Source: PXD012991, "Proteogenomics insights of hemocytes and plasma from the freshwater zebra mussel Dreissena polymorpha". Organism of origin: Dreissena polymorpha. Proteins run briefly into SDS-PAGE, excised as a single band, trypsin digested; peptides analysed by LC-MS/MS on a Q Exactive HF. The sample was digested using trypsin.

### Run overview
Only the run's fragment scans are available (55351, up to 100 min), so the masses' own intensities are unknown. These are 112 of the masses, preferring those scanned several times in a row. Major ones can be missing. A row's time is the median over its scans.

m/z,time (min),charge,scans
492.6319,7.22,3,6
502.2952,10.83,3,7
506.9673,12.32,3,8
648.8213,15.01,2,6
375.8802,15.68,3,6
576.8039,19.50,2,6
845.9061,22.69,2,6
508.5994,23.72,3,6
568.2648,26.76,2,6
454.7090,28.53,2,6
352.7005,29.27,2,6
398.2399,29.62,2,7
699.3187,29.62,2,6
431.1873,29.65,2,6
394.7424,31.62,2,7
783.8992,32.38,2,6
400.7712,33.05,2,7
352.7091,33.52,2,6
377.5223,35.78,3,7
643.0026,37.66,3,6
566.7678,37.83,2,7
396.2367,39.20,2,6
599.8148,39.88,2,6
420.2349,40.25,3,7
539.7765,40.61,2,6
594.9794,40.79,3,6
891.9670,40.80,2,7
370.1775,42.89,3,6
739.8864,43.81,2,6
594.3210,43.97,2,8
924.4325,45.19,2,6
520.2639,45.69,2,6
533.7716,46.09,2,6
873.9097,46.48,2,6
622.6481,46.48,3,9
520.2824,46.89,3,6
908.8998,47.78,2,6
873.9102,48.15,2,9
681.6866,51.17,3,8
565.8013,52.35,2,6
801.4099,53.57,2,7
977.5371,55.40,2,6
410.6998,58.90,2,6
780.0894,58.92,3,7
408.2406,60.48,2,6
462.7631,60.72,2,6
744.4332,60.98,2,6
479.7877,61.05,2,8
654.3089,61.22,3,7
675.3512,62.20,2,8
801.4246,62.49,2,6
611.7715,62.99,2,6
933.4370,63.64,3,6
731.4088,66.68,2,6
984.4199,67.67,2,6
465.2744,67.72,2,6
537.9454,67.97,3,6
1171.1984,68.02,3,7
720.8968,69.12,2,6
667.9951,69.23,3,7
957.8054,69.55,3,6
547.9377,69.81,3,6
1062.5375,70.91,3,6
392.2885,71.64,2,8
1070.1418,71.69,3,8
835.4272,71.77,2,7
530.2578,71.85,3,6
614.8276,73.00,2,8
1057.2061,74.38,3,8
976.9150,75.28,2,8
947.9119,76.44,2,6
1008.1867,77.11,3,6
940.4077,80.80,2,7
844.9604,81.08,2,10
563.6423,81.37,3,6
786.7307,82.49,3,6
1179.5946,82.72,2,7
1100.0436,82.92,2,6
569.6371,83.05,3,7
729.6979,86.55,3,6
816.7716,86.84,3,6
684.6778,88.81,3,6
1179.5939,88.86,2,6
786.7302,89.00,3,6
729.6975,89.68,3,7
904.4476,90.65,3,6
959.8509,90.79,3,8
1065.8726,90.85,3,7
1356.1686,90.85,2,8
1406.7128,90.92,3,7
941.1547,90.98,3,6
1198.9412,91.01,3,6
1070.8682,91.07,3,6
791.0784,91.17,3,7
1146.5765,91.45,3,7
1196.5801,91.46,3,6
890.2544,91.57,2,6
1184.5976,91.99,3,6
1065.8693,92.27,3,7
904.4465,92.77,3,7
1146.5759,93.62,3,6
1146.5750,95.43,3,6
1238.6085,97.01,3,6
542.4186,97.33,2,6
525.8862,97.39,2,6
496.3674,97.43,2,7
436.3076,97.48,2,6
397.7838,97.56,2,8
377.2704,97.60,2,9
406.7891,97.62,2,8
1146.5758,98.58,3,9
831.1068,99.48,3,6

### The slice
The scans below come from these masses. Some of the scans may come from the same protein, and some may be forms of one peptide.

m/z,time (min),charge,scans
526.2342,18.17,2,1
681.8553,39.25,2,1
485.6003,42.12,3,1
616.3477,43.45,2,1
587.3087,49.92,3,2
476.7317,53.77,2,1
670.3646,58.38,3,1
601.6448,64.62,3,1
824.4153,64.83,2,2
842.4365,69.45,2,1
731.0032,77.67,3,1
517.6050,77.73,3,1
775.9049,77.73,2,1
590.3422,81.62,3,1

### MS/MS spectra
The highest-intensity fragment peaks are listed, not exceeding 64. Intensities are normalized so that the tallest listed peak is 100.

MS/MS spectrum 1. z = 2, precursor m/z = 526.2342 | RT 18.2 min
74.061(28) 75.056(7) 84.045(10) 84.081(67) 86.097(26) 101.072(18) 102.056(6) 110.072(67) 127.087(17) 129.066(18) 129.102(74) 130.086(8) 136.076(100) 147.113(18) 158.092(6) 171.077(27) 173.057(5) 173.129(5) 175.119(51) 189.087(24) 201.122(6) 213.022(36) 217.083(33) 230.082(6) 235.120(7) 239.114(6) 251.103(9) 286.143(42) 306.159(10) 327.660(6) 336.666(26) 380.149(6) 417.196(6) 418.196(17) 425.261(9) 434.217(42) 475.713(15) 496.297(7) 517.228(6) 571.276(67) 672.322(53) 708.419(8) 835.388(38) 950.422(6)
Fragment assignments: 74.061 (a1) | 84.045 (imm Q-NH3) | 101.072 (imm Q) | 110.072 (imm H) | 136.076 (imm Y) | 158.092 (y1-NH3) | 175.119 (y1) | 189.087 (a2) | 217.083 (b2) | 239.114 (int(TH)) | 286.143 (y4++) | 306.159 (y2) | 327.660 (y5-H2O++) | 336.666 (y5++) | 380.149 (b3) | 417.196 (y3-NH3) | 418.196 (y6++) | 434.217 (y3) | 475.713 (y7++) | 517.228 (precursor-H2O++) | 571.276 (y4) | 672.322 (y5) | 835.388 (y6) | 950.422 (y7)
Suggested sequence: TDYTHQMR
Chance of being right: 0.99
Alternatives: -

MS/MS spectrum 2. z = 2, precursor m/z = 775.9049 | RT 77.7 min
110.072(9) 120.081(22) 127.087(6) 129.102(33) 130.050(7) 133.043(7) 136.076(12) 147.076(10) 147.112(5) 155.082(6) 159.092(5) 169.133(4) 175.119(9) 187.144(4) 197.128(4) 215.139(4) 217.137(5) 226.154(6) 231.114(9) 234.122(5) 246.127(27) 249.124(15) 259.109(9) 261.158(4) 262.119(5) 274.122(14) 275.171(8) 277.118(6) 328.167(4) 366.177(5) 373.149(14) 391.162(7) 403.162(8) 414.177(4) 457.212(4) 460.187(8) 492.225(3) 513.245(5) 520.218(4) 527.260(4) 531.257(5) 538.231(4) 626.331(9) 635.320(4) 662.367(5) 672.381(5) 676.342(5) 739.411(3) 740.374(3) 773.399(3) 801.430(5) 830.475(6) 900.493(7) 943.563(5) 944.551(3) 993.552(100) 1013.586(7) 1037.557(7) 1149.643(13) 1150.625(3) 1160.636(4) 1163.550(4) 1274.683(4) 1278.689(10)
Fragment assignments: 110.072 (imm H) | 120.081 (imm F) | 130.050 (y1-NH3) | 147.076 (y1) | 249.124 (a2) | 259.109 (b2-H2O) | 275.171 (y2) | 277.118 (b2) | 366.177 (int(VEH)) | 373.149 (b3-H2O) | 391.162 (b3) | 414.177 (int(EHF)) | 513.245 (int(VEHF)) | 520.218 (b4-H2O) | 527.260 (int(EHFL)) | 538.231 (b4) | 672.381 (y5) | 801.430 (y6) | 900.493 (y7) | 1013.586 (y8) | 1160.636 (y9) | 1163.550 (b9) | 1274.683 (y10)
Suggested sequence: EFNFLVEHFLKQ
Chance of being right: 0.99
Alternatives: -

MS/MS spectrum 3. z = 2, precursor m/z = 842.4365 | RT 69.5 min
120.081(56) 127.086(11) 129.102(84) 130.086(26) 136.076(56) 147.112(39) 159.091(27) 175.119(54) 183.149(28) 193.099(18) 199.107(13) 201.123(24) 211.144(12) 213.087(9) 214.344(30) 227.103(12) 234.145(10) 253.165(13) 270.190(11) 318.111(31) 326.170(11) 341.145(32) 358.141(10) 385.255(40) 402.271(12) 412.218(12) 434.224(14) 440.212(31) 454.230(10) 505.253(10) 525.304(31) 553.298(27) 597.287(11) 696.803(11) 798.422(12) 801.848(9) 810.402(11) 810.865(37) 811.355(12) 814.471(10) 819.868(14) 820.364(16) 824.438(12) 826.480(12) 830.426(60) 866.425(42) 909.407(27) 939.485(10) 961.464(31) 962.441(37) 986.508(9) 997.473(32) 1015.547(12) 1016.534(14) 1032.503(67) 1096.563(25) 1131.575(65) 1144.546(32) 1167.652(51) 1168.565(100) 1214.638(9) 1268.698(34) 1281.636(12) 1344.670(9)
Fragment assignments: 129.102 (y1-H2O) | 130.086 (y1-NH3) | 147.112 (y1) | 183.149 (a2) | 211.144 (b2) | 234.145 (y2) | 326.170 (int(PDL)) | 341.145 (int(PEN)) | 434.224 (y4) | 440.212 (int(PENV)) | 454.230 (b4) | 525.304 (a5) | 553.298 (b5) | 597.287 (int(PDLAEA)) | 830.426 (y8) | 961.464 (y9) | 1032.503 (y10) | 1131.575 (y11) | 1344.670 (y13)
Suggested sequence: LPENVVAMPDLAEASK
Chance of being right: 0.99
Alternatives: -

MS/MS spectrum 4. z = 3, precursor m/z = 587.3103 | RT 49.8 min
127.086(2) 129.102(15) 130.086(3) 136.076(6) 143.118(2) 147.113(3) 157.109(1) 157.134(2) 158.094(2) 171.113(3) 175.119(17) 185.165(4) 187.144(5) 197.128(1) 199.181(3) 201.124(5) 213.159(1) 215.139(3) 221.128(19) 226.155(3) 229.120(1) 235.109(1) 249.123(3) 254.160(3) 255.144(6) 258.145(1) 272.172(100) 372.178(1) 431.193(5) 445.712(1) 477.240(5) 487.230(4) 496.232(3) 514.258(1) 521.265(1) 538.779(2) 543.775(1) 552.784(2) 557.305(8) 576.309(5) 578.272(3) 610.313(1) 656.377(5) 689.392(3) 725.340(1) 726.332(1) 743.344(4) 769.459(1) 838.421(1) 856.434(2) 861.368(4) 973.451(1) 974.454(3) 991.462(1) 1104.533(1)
Fragment assignments: 143.118 (int(VA-CO)) | 157.109 (y1-H2O) | 158.094 (y1-NH3) | 171.113 (int(VA)) | 175.119 (y1) | 185.165 (int(LV-CO)) | 187.144 (int(TL-CO)) | 197.128 (int(TL-H2O)) | 213.159 (int(LV)) | 215.139 (int(TL)) | 221.128 (a2) | 249.123 (b2) | 254.160 (y2-H2O) | 255.144 (y2-NH3) | 272.172 (y2) | 372.178 (b6++) | 445.712 (b7++) | 487.230 (b8-H2O++) | 496.232 (b8++) | 543.775 (b9-H2O++) | 552.784 (b9++) | 557.305 (y5) | 610.313 (b5-H2O) | 656.377 (y6) | 725.340 (b6-H2O) | 743.344 (b6) | 769.459 (y7) | 973.451 (b8-H2O) | 991.462 (b8)
Suggested sequence: TFNKHDFTLVAVDPR
Chance of being right: 0.99
Alternatives: -

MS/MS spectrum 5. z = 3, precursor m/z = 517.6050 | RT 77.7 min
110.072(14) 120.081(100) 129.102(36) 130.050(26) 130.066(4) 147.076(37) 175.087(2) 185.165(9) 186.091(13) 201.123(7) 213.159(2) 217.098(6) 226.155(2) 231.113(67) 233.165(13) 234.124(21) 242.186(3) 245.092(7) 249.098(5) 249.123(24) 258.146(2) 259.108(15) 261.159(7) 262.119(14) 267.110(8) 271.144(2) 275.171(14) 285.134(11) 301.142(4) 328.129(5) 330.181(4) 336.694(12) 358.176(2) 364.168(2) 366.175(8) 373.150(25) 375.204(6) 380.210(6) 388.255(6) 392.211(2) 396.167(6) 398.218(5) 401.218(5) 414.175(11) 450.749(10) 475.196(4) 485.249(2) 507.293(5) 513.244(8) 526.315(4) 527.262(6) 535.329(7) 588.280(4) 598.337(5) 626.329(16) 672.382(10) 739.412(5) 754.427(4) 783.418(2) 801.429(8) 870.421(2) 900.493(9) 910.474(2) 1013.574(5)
Same neutral mass as scan 2, in a different charge state and at about the same time. The peaks in common include that scan's y1, y2, y5, y6, y7 and y8.
Fragment assignments: 110.072 (imm H) | 120.081 (imm F) | 130.050 (y1-NH3) | 147.076 (y1) | 185.165 (int(LV-CO)) | 213.159 (int(LV)) | 233.165 (int(FL-CO)) | 234.124 (int(FN-CO)) | 242.186 (int(LK)) | 249.098 (int(EH-H2O)) | 249.123 (a2) | 258.146 (y2-NH3) | 259.108 (b2-H2O) | 261.159 (int(FL)) | 262.119 (int(FN)) | 267.110 (int(EH)) | 275.171 (y2) | 285.134 (int(HF)) | 336.694 (y5++) | 366.175 (int(VEH)) | 373.150 (b3-H2O) | 375.204 (int(NFL)) | 388.255 (y3) | 392.211 (y6-H2O++) | 396.167 (int(EHF-H2O)) | 398.218 (int(HFL)) | 401.218 (y6++) | 414.175 (int(EHF)) | 450.749 (y7++) | 507.293 (y8++) | 513.244 (int(VEHF)) | 526.315 (int(HFLK)) | 527.262 (int(EHFL)) | 672.382 (y5) | 783.418 (y6-H2O) | 801.429 (y6) | 900.493 (y7) | 1013.574 (y8)
Suggested sequence: EFNFLVEHFLKQ
Chance of being right: 0.99
Alternatives: -

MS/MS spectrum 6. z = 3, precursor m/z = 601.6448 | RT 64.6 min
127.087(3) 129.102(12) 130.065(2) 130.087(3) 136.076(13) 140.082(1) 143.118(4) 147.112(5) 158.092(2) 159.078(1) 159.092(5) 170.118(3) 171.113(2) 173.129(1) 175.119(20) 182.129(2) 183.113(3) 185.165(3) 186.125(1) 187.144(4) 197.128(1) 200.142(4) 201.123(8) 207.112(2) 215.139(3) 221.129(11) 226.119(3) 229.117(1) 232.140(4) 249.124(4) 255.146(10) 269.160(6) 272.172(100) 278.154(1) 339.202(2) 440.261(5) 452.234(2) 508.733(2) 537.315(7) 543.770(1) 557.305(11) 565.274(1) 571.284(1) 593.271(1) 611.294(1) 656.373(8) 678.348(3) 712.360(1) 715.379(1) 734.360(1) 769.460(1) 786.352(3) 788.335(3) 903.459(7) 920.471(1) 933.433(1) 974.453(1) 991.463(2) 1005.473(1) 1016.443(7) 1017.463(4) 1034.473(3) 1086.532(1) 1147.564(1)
Relative to scan 4, the neutral mass is about 43.00 Da heavier. Recurring here: that scan's b2, y1, y2, y5, y6 and y7. Shifted by that mass: that scan's b6 to 786.352, b8 to 1034.473.
Fragment assignments: 143.118 (int(VA-CO)) | 158.092 (y1-NH3) | 171.113 (int(VA)) | 175.119 (y1) | 187.144 (int(TL-CO)) | 197.128 (int(TL-H2O)) | 215.139 (int(TL)) | 221.129 (a2) | 249.124 (b2) | 255.146 (y2-NH3) | 272.172 (y2) | 508.733 (b8-H2O++) | 557.305 (y5) | 565.274 (b9-H2O++) | 656.373 (y6) | 712.360 (y12-NH3++) | 769.460 (y7) | 786.352 (b6) | 933.433 (b7) | 1034.473 (b8) | 1147.564 (b9)
Suggested sequence: TFNK[+43.0058]HDFTLVAVDPR
Chance of being right: 0.80
Alternatives: -

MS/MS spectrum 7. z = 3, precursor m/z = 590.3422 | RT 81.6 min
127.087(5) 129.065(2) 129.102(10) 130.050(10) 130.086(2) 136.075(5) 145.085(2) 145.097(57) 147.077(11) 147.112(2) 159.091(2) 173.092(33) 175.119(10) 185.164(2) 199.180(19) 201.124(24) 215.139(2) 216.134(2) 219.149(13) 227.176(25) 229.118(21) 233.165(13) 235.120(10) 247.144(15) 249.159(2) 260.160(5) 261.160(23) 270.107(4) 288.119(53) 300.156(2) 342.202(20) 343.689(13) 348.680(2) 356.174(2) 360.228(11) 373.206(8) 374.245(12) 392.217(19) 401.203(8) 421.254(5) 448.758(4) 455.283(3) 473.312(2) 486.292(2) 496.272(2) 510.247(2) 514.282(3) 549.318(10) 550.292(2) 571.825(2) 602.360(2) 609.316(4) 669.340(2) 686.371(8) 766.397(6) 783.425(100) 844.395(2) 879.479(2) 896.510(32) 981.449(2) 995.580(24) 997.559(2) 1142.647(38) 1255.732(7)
Fragment assignments: 145.097 (a2) | 173.092 (b2) | 175.119 (y1) | 199.180 (int(IL-CO)) | 201.124 (int(DI-CO)) | 219.149 (int(FV-CO)) | 227.176 (int(IL)) | 229.118 (int(DI)) | 233.165 (int(IF-CO)) | 235.120 (int(PH)) | 247.144 (int(FV)) | 261.160 (int(IF)) | 270.107 (b3-H2O) | 288.119 (b3) | 300.156 (int(ADI)) | 342.202 (int(DIL)) | 343.689 (y5++) | 360.228 (int(IFV)) | 373.206 (a4) | 374.245 (int(LIF)) | 392.217 (y6++) | 401.203 (b4) | 421.254 (y3) | 448.758 (y7++) | 455.283 (int(DILI)) | 473.312 (int(LIFV)) | 486.292 (a5) | 496.272 (b5-H2O) | 510.247 (int(PHQF)) | 514.282 (b5) | 549.318 (y4) | 571.825 (y9++) | 609.316 (int(PHQFV)) | 669.340 (y5-NH3) | 686.371 (y5) | 766.397 (y6-NH3) | 783.425 (y6) | 879.479 (y7-NH3) | 896.510 (y7) | 995.580 (y8) | 1142.647 (y9) | 1255.732 (y10)
Suggested sequence: TADILIFVLPHQFVR
Chance of being right: 0.99
Alternatives: -

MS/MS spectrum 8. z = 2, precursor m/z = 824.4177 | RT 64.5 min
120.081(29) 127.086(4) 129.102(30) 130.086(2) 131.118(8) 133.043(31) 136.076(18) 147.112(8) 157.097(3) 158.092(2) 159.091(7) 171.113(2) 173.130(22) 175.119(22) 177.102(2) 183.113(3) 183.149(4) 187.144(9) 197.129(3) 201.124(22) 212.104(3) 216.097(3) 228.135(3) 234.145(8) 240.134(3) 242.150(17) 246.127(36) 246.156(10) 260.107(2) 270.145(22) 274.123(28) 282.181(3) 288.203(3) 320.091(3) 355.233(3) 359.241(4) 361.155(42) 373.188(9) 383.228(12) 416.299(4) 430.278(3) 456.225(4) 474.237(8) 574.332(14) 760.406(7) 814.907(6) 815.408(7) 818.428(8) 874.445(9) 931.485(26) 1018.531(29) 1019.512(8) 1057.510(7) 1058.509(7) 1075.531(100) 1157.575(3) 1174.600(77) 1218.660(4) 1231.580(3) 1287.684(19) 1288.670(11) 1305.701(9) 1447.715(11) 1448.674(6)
Fragment assignments: 129.102 (int(VG-CO)) | 133.043 (imm C(cam)) | 157.097 (int(VG)) | 158.092 (y1-NH3) | 159.091 (imm W) | 173.130 (a2) | 175.119 (y1) | 183.113 (b2-H2O) | 201.124 (b2) | 216.097 (int(GSA)) | 246.127 (int(C[+57.0215]I-CO)) | 246.156 (y2) | 260.107 (int(VC[+57.0215])) | 274.123 (int(C[+57.0215]I)) | 359.241 (y3) | 361.155 (b3) | 373.188 (int(VC[+57.0215]I)) | 430.278 (y4) | 456.225 (b4-H2O) | 474.237 (b4) | 574.332 (y6) | 760.406 (y7) | 815.408 (precursor-H2O++) | 1057.510 (y11-H2O) | 1058.509 (y11-NH3) | 1075.531 (y11) | 1157.575 (y12-NH3) | 1174.600 (y12) | 1287.684 (y13) | 1447.715 (y14)
Suggested sequence: TVC[+57.0215]IVGSGNWGSAIAR
Chance of being right: 0.99
Alternatives: -

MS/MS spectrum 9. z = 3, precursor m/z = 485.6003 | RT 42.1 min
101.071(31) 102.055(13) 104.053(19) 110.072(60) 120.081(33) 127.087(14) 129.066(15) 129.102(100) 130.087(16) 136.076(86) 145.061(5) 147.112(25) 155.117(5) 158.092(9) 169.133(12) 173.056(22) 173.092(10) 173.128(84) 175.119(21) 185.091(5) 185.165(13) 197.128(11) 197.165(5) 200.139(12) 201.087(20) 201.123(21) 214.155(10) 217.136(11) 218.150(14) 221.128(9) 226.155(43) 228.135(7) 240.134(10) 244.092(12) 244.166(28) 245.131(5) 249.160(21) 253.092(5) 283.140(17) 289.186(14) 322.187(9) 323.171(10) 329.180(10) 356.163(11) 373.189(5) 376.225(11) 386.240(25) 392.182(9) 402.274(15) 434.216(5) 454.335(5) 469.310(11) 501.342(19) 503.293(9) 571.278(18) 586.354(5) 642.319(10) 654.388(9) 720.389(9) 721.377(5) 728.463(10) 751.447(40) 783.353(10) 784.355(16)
Fragment assignments: 101.071 (imm Q) | 104.053 (imm M) | 129.102 (y1-H2O) | 130.087 (y1-NH3) | 147.112 (y1) | 173.128 (a2) | 201.123 (b2) | 226.155 (y2-H2O) | 244.166 (y2) | 283.140 (int(PGQ)) | 329.180 (b3) | 373.189 (int(QLM)) | 376.225 (y7++) | 469.310 (y4) | 654.388 (y6) | 751.447 (y7)
Suggested sequence: TVQLMMPGQPKPK
Chance of being right: 0.99
Alternatives: -
Probable co-eluting peptide: KIVLTQDASLPAAK (3+), giving 218.150 (y2) | 289.186 (y3) | 386.240 (y4) | 454.335 (b4) | 586.354 (y6)

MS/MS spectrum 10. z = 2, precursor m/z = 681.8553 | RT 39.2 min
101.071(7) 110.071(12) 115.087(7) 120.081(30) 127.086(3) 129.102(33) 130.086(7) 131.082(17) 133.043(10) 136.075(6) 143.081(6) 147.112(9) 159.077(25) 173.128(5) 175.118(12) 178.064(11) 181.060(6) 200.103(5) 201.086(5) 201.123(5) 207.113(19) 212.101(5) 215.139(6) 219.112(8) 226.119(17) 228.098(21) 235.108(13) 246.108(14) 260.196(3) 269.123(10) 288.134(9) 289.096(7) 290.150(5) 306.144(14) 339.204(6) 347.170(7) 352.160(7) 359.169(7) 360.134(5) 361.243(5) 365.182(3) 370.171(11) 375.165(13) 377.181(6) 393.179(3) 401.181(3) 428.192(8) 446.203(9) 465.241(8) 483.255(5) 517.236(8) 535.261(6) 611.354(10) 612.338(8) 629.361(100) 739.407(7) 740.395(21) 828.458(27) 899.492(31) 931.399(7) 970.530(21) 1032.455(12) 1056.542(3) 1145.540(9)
Fragment assignments: 101.071 (imm Q) | 115.087 (int(AA-CO)) | 120.081 (imm F) | 129.102 (y1-H2O) | 130.086 (y1-NH3) | 131.082 (a2) | 143.081 (int(AA)) | 147.112 (y1) | 159.077 (b2) | 200.103 (int(AQ)) | 207.113 (int(SF-CO)) | 215.139 (int(TL)) | 219.112 (int(FA)) | 226.119 (int(QP)) | 228.098 (b3-H2O) | 235.108 (int(SF)) | 246.108 (b3) | 260.196 (y2) | 269.123 (int(PGN)) | 288.134 (int(ASF-H2O)) | 290.150 (int(FAA)) | 306.144 (int(ASF)) | 361.243 (y3) | 365.182 (a4) | 370.171 (int(PGNT)) | 375.165 (b4-H2O) | 377.181 (int(ASFA)) | 393.179 (b4) | 446.203 (b5-H2O) | 483.255 (int(PGNTL)) | 517.236 (b6-H2O) | 611.354 (y6-H2O) | 612.338 (y6-NH3) | 629.361 (y6) | 739.407 (y7-H2O) | 740.395 (y7-NH3) | 828.458 (y8) | 899.492 (y9) | 970.530 (y10)
Suggested sequence: SASFAAAQPGNTLK
Chance of being right: 0.99
Alternatives: -

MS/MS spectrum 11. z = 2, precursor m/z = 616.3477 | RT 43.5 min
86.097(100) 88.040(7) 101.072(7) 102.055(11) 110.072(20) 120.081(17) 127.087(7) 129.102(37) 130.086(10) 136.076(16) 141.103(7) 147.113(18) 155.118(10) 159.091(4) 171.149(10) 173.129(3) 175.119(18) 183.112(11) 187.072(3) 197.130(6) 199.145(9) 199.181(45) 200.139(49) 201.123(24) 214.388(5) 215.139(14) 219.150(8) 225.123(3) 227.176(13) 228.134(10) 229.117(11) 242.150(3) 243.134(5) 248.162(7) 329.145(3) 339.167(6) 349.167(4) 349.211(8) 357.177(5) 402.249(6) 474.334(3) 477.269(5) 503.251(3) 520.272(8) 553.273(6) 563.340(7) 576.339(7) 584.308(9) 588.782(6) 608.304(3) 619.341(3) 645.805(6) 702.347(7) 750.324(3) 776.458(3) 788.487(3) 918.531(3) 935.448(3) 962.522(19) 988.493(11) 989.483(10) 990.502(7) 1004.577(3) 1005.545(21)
Fragment assignments: 86.097 (imm L/I) | 88.040 (imm D) | 102.055 (imm E) | 129.102 (y1-H2O) | 130.086 (y1-NH3) | 147.113 (y1) | 199.181 (a2) | 227.176 (b2) | 477.269 (b9-NH3++) | 503.251 (y4-NH3) | 520.272 (y4) | 619.341 (y5) | 988.493 (y9-NH3)
Suggested sequence: LLGETVVK[+43.0058]SDK
Chance of being right: 0.60
Alternatives: [+43.0058]-LLGETVVKSDK [0.05]
These differ only in where the modification sits.

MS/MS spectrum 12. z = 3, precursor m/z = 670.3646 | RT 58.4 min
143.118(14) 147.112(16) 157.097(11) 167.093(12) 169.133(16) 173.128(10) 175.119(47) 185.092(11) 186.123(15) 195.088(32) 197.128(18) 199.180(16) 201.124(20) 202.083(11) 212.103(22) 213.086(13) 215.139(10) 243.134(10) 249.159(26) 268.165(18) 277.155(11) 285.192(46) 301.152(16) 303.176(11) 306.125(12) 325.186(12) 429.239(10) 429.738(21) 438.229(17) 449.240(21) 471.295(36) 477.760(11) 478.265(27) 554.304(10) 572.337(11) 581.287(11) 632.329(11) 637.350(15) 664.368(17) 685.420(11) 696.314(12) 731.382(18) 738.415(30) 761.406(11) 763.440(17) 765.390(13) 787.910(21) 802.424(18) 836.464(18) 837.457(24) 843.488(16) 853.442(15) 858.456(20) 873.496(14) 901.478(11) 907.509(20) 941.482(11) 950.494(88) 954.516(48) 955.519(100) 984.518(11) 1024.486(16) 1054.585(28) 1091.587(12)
Fragment assignments: 175.119 (y1) | 186.123 (b2) | 738.415 (y6) | 853.442 (y7) | 858.456 (b8) | 941.482 (b9-H2O) | 950.494 (y8)
Suggested sequence: GKATQLMQTVPDSTYLVR selected as M+1
Chance of being right: 0.75
Alternatives: GITRYPNVTYSALTPNLK selected as M+1 [0.10]
The fragments do not clearly separate these candidates.

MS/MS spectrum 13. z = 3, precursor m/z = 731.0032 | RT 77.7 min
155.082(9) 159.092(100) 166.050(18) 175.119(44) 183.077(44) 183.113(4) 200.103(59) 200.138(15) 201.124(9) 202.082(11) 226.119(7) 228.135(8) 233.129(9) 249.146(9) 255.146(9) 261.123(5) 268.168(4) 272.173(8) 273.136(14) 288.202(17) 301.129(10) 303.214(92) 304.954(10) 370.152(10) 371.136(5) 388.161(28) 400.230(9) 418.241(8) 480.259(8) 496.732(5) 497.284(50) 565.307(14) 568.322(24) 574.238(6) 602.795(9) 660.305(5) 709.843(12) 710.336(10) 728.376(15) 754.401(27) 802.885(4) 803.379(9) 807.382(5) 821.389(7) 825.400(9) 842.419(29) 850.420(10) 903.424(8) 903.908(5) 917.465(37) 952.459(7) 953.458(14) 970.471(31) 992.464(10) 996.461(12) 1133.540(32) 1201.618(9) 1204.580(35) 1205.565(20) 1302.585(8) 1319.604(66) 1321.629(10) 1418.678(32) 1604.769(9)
Fragment assignments: 159.092 (imm W) | 175.119 (y1) | 183.077 (b2-NH3) | 200.103 (b2) | 202.082 (int(SN)) | 273.136 (int(NW-CO)) | 301.129 (int(NW)) | 303.214 (y2) | 370.152 (int(WSN-H2O)) | 388.161 (int(WSN)) | 400.230 (y3-H2O) | 418.241 (y3) | 565.307 (y4) | 602.795 (y9++) | 660.305 (y10++) | 709.843 (y11++) | 728.376 (y5) | 802.885 (y12++) | 825.400 (y6-NH3) | 842.419 (y6) | 903.424 (y14++) | 952.459 (y7-H2O) | 953.458 (y7-NH3) | 970.471 (y7) | 996.461 (y15++) | 1133.540 (y8) | 1204.580 (y9) | 1302.585 (y10-NH3) | 1319.604 (y10) | 1418.678 (y11) | 1604.769 (y12)
Suggested sequence: AQWSNWVDAYQNYFDKR
Chance of being right: 0.99
Alternatives: -

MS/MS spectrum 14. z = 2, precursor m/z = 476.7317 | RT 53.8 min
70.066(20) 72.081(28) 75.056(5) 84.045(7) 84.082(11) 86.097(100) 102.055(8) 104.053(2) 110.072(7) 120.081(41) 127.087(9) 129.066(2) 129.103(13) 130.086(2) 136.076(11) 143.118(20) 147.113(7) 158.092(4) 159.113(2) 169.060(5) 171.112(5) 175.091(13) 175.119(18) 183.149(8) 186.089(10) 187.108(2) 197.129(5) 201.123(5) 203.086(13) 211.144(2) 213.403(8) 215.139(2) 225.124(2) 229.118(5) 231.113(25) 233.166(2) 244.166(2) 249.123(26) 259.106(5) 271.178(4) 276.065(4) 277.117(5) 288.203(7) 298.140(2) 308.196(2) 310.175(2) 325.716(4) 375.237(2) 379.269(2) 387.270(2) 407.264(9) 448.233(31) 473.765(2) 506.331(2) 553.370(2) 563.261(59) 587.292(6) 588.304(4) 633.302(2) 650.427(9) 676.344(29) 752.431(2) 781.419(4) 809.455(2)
Fragment assignments: 84.045 (imm E-H2O) | 86.097 (imm L/I) | 102.055 (a1) | 120.081 (imm F) | 158.092 (y1-NH3) | 175.119 (y1) | 201.123 (int(ID-CO)) | 229.118 (int(ID)) | 249.123 (a2) | 259.106 (b2-H2O) | 271.178 (y2-NH3) | 276.065 (int(DC[+57.0215])) | 277.117 (b2) | 288.203 (y2) | 448.233 (y3) | 563.261 (y4) | 676.344 (y5)
Suggested sequence: EFIDC[+57.0215]LR
Chance of being right: 0.99
Alternatives: -

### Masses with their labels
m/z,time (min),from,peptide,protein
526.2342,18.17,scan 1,TDYTHQMR,AB hydrolase-1 domain-containing protein (A0A9D4IEF1)
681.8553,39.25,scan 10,SASFAAAQPGNTLK,Protein Sur-8 homolog (A0A9D4RSK7)
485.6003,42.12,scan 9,TVQLMMPGQPKPK,Protein Sur-8 homolog (A0A9D4RSK7)
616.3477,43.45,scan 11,LLGETVVK[+43.0058]SDK (uncertain),"Glycerol-3-phosphate dehydrogenase [NAD(+)] (A0A9D3YR99), if the peptide is right"
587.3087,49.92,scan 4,TFNKHDFTLVAVDPR,AB hydrolase-1 domain-containing protein (A0A9D4IEF1)
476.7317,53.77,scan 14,EFIDC[+57.0215]LR,Glycerol-3-phosphate dehydrogenase [NAD(+)] (A0A9D3YR99)
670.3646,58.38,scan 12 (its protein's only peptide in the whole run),GKATQLMQTVPDSTYLVR selected as M+1 (uncertain),"SH2 domain-containing protein (A0A9D4F754), if the peptide is right (rests on one peptide)"
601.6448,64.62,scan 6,TFNK[+43.0058]HDFTLVAVDPR (uncertain),"AB hydrolase-1 domain-containing protein (A0A9D4IEF1), if the peptide is right"
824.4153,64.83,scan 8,TVC[+57.0215]IVGSGNWGSAIAR,Glycerol-3-phosphate dehydrogenase [NAD(+)] (A0A9D3YR99)
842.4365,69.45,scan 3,LPENVVAMPDLAEASK,Glycerol-3-phosphate dehydrogenase [NAD(+)] (A0A9D3YR99)
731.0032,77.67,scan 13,AQWSNWVDAYQNYFDKR,AB hydrolase-1 domain-containing protein (A0A9D4IEF1)
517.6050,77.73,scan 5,EFNFLVEHFLKQ,AB hydrolase-1 domain-containing protein (A0A9D4IEF1)
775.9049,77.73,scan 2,EFNFLVEHFLKQ,AB hydrolase-1 domain-containing protein (A0A9D4IEF1)
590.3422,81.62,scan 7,TADILIFVLPHQFVR,Glycerol-3-phosphate dehydrogenase [NAD(+)] (A0A9D3YR99)

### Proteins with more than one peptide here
- Scans 1, 2, 4, 5 and 13: 4 peptides of AB hydrolase-1 domain-containing protein (DPMN_170270, A0A9D4IEF1). These scans cover residues 90-112, 219-235 and 296-307 of its 307 residues. Scan 6 may belong here too.
- Scans 3, 7, 8 and 14: 4 peptides of Glycerol-3-phosphate dehydrogenase [NAD(+)] (DPMN_078870, A0A9D3YR99). These scans cover residues 5-20, 70-100 and 338-344 of its 350 residues. Scan 11 may belong here too.
- Scans 9 and 10: 2 peptides of Protein Sur-8 homolog (DPMN_000923, A0A9D4RSK7). These scans cover residues 84-110 of its 525 residues.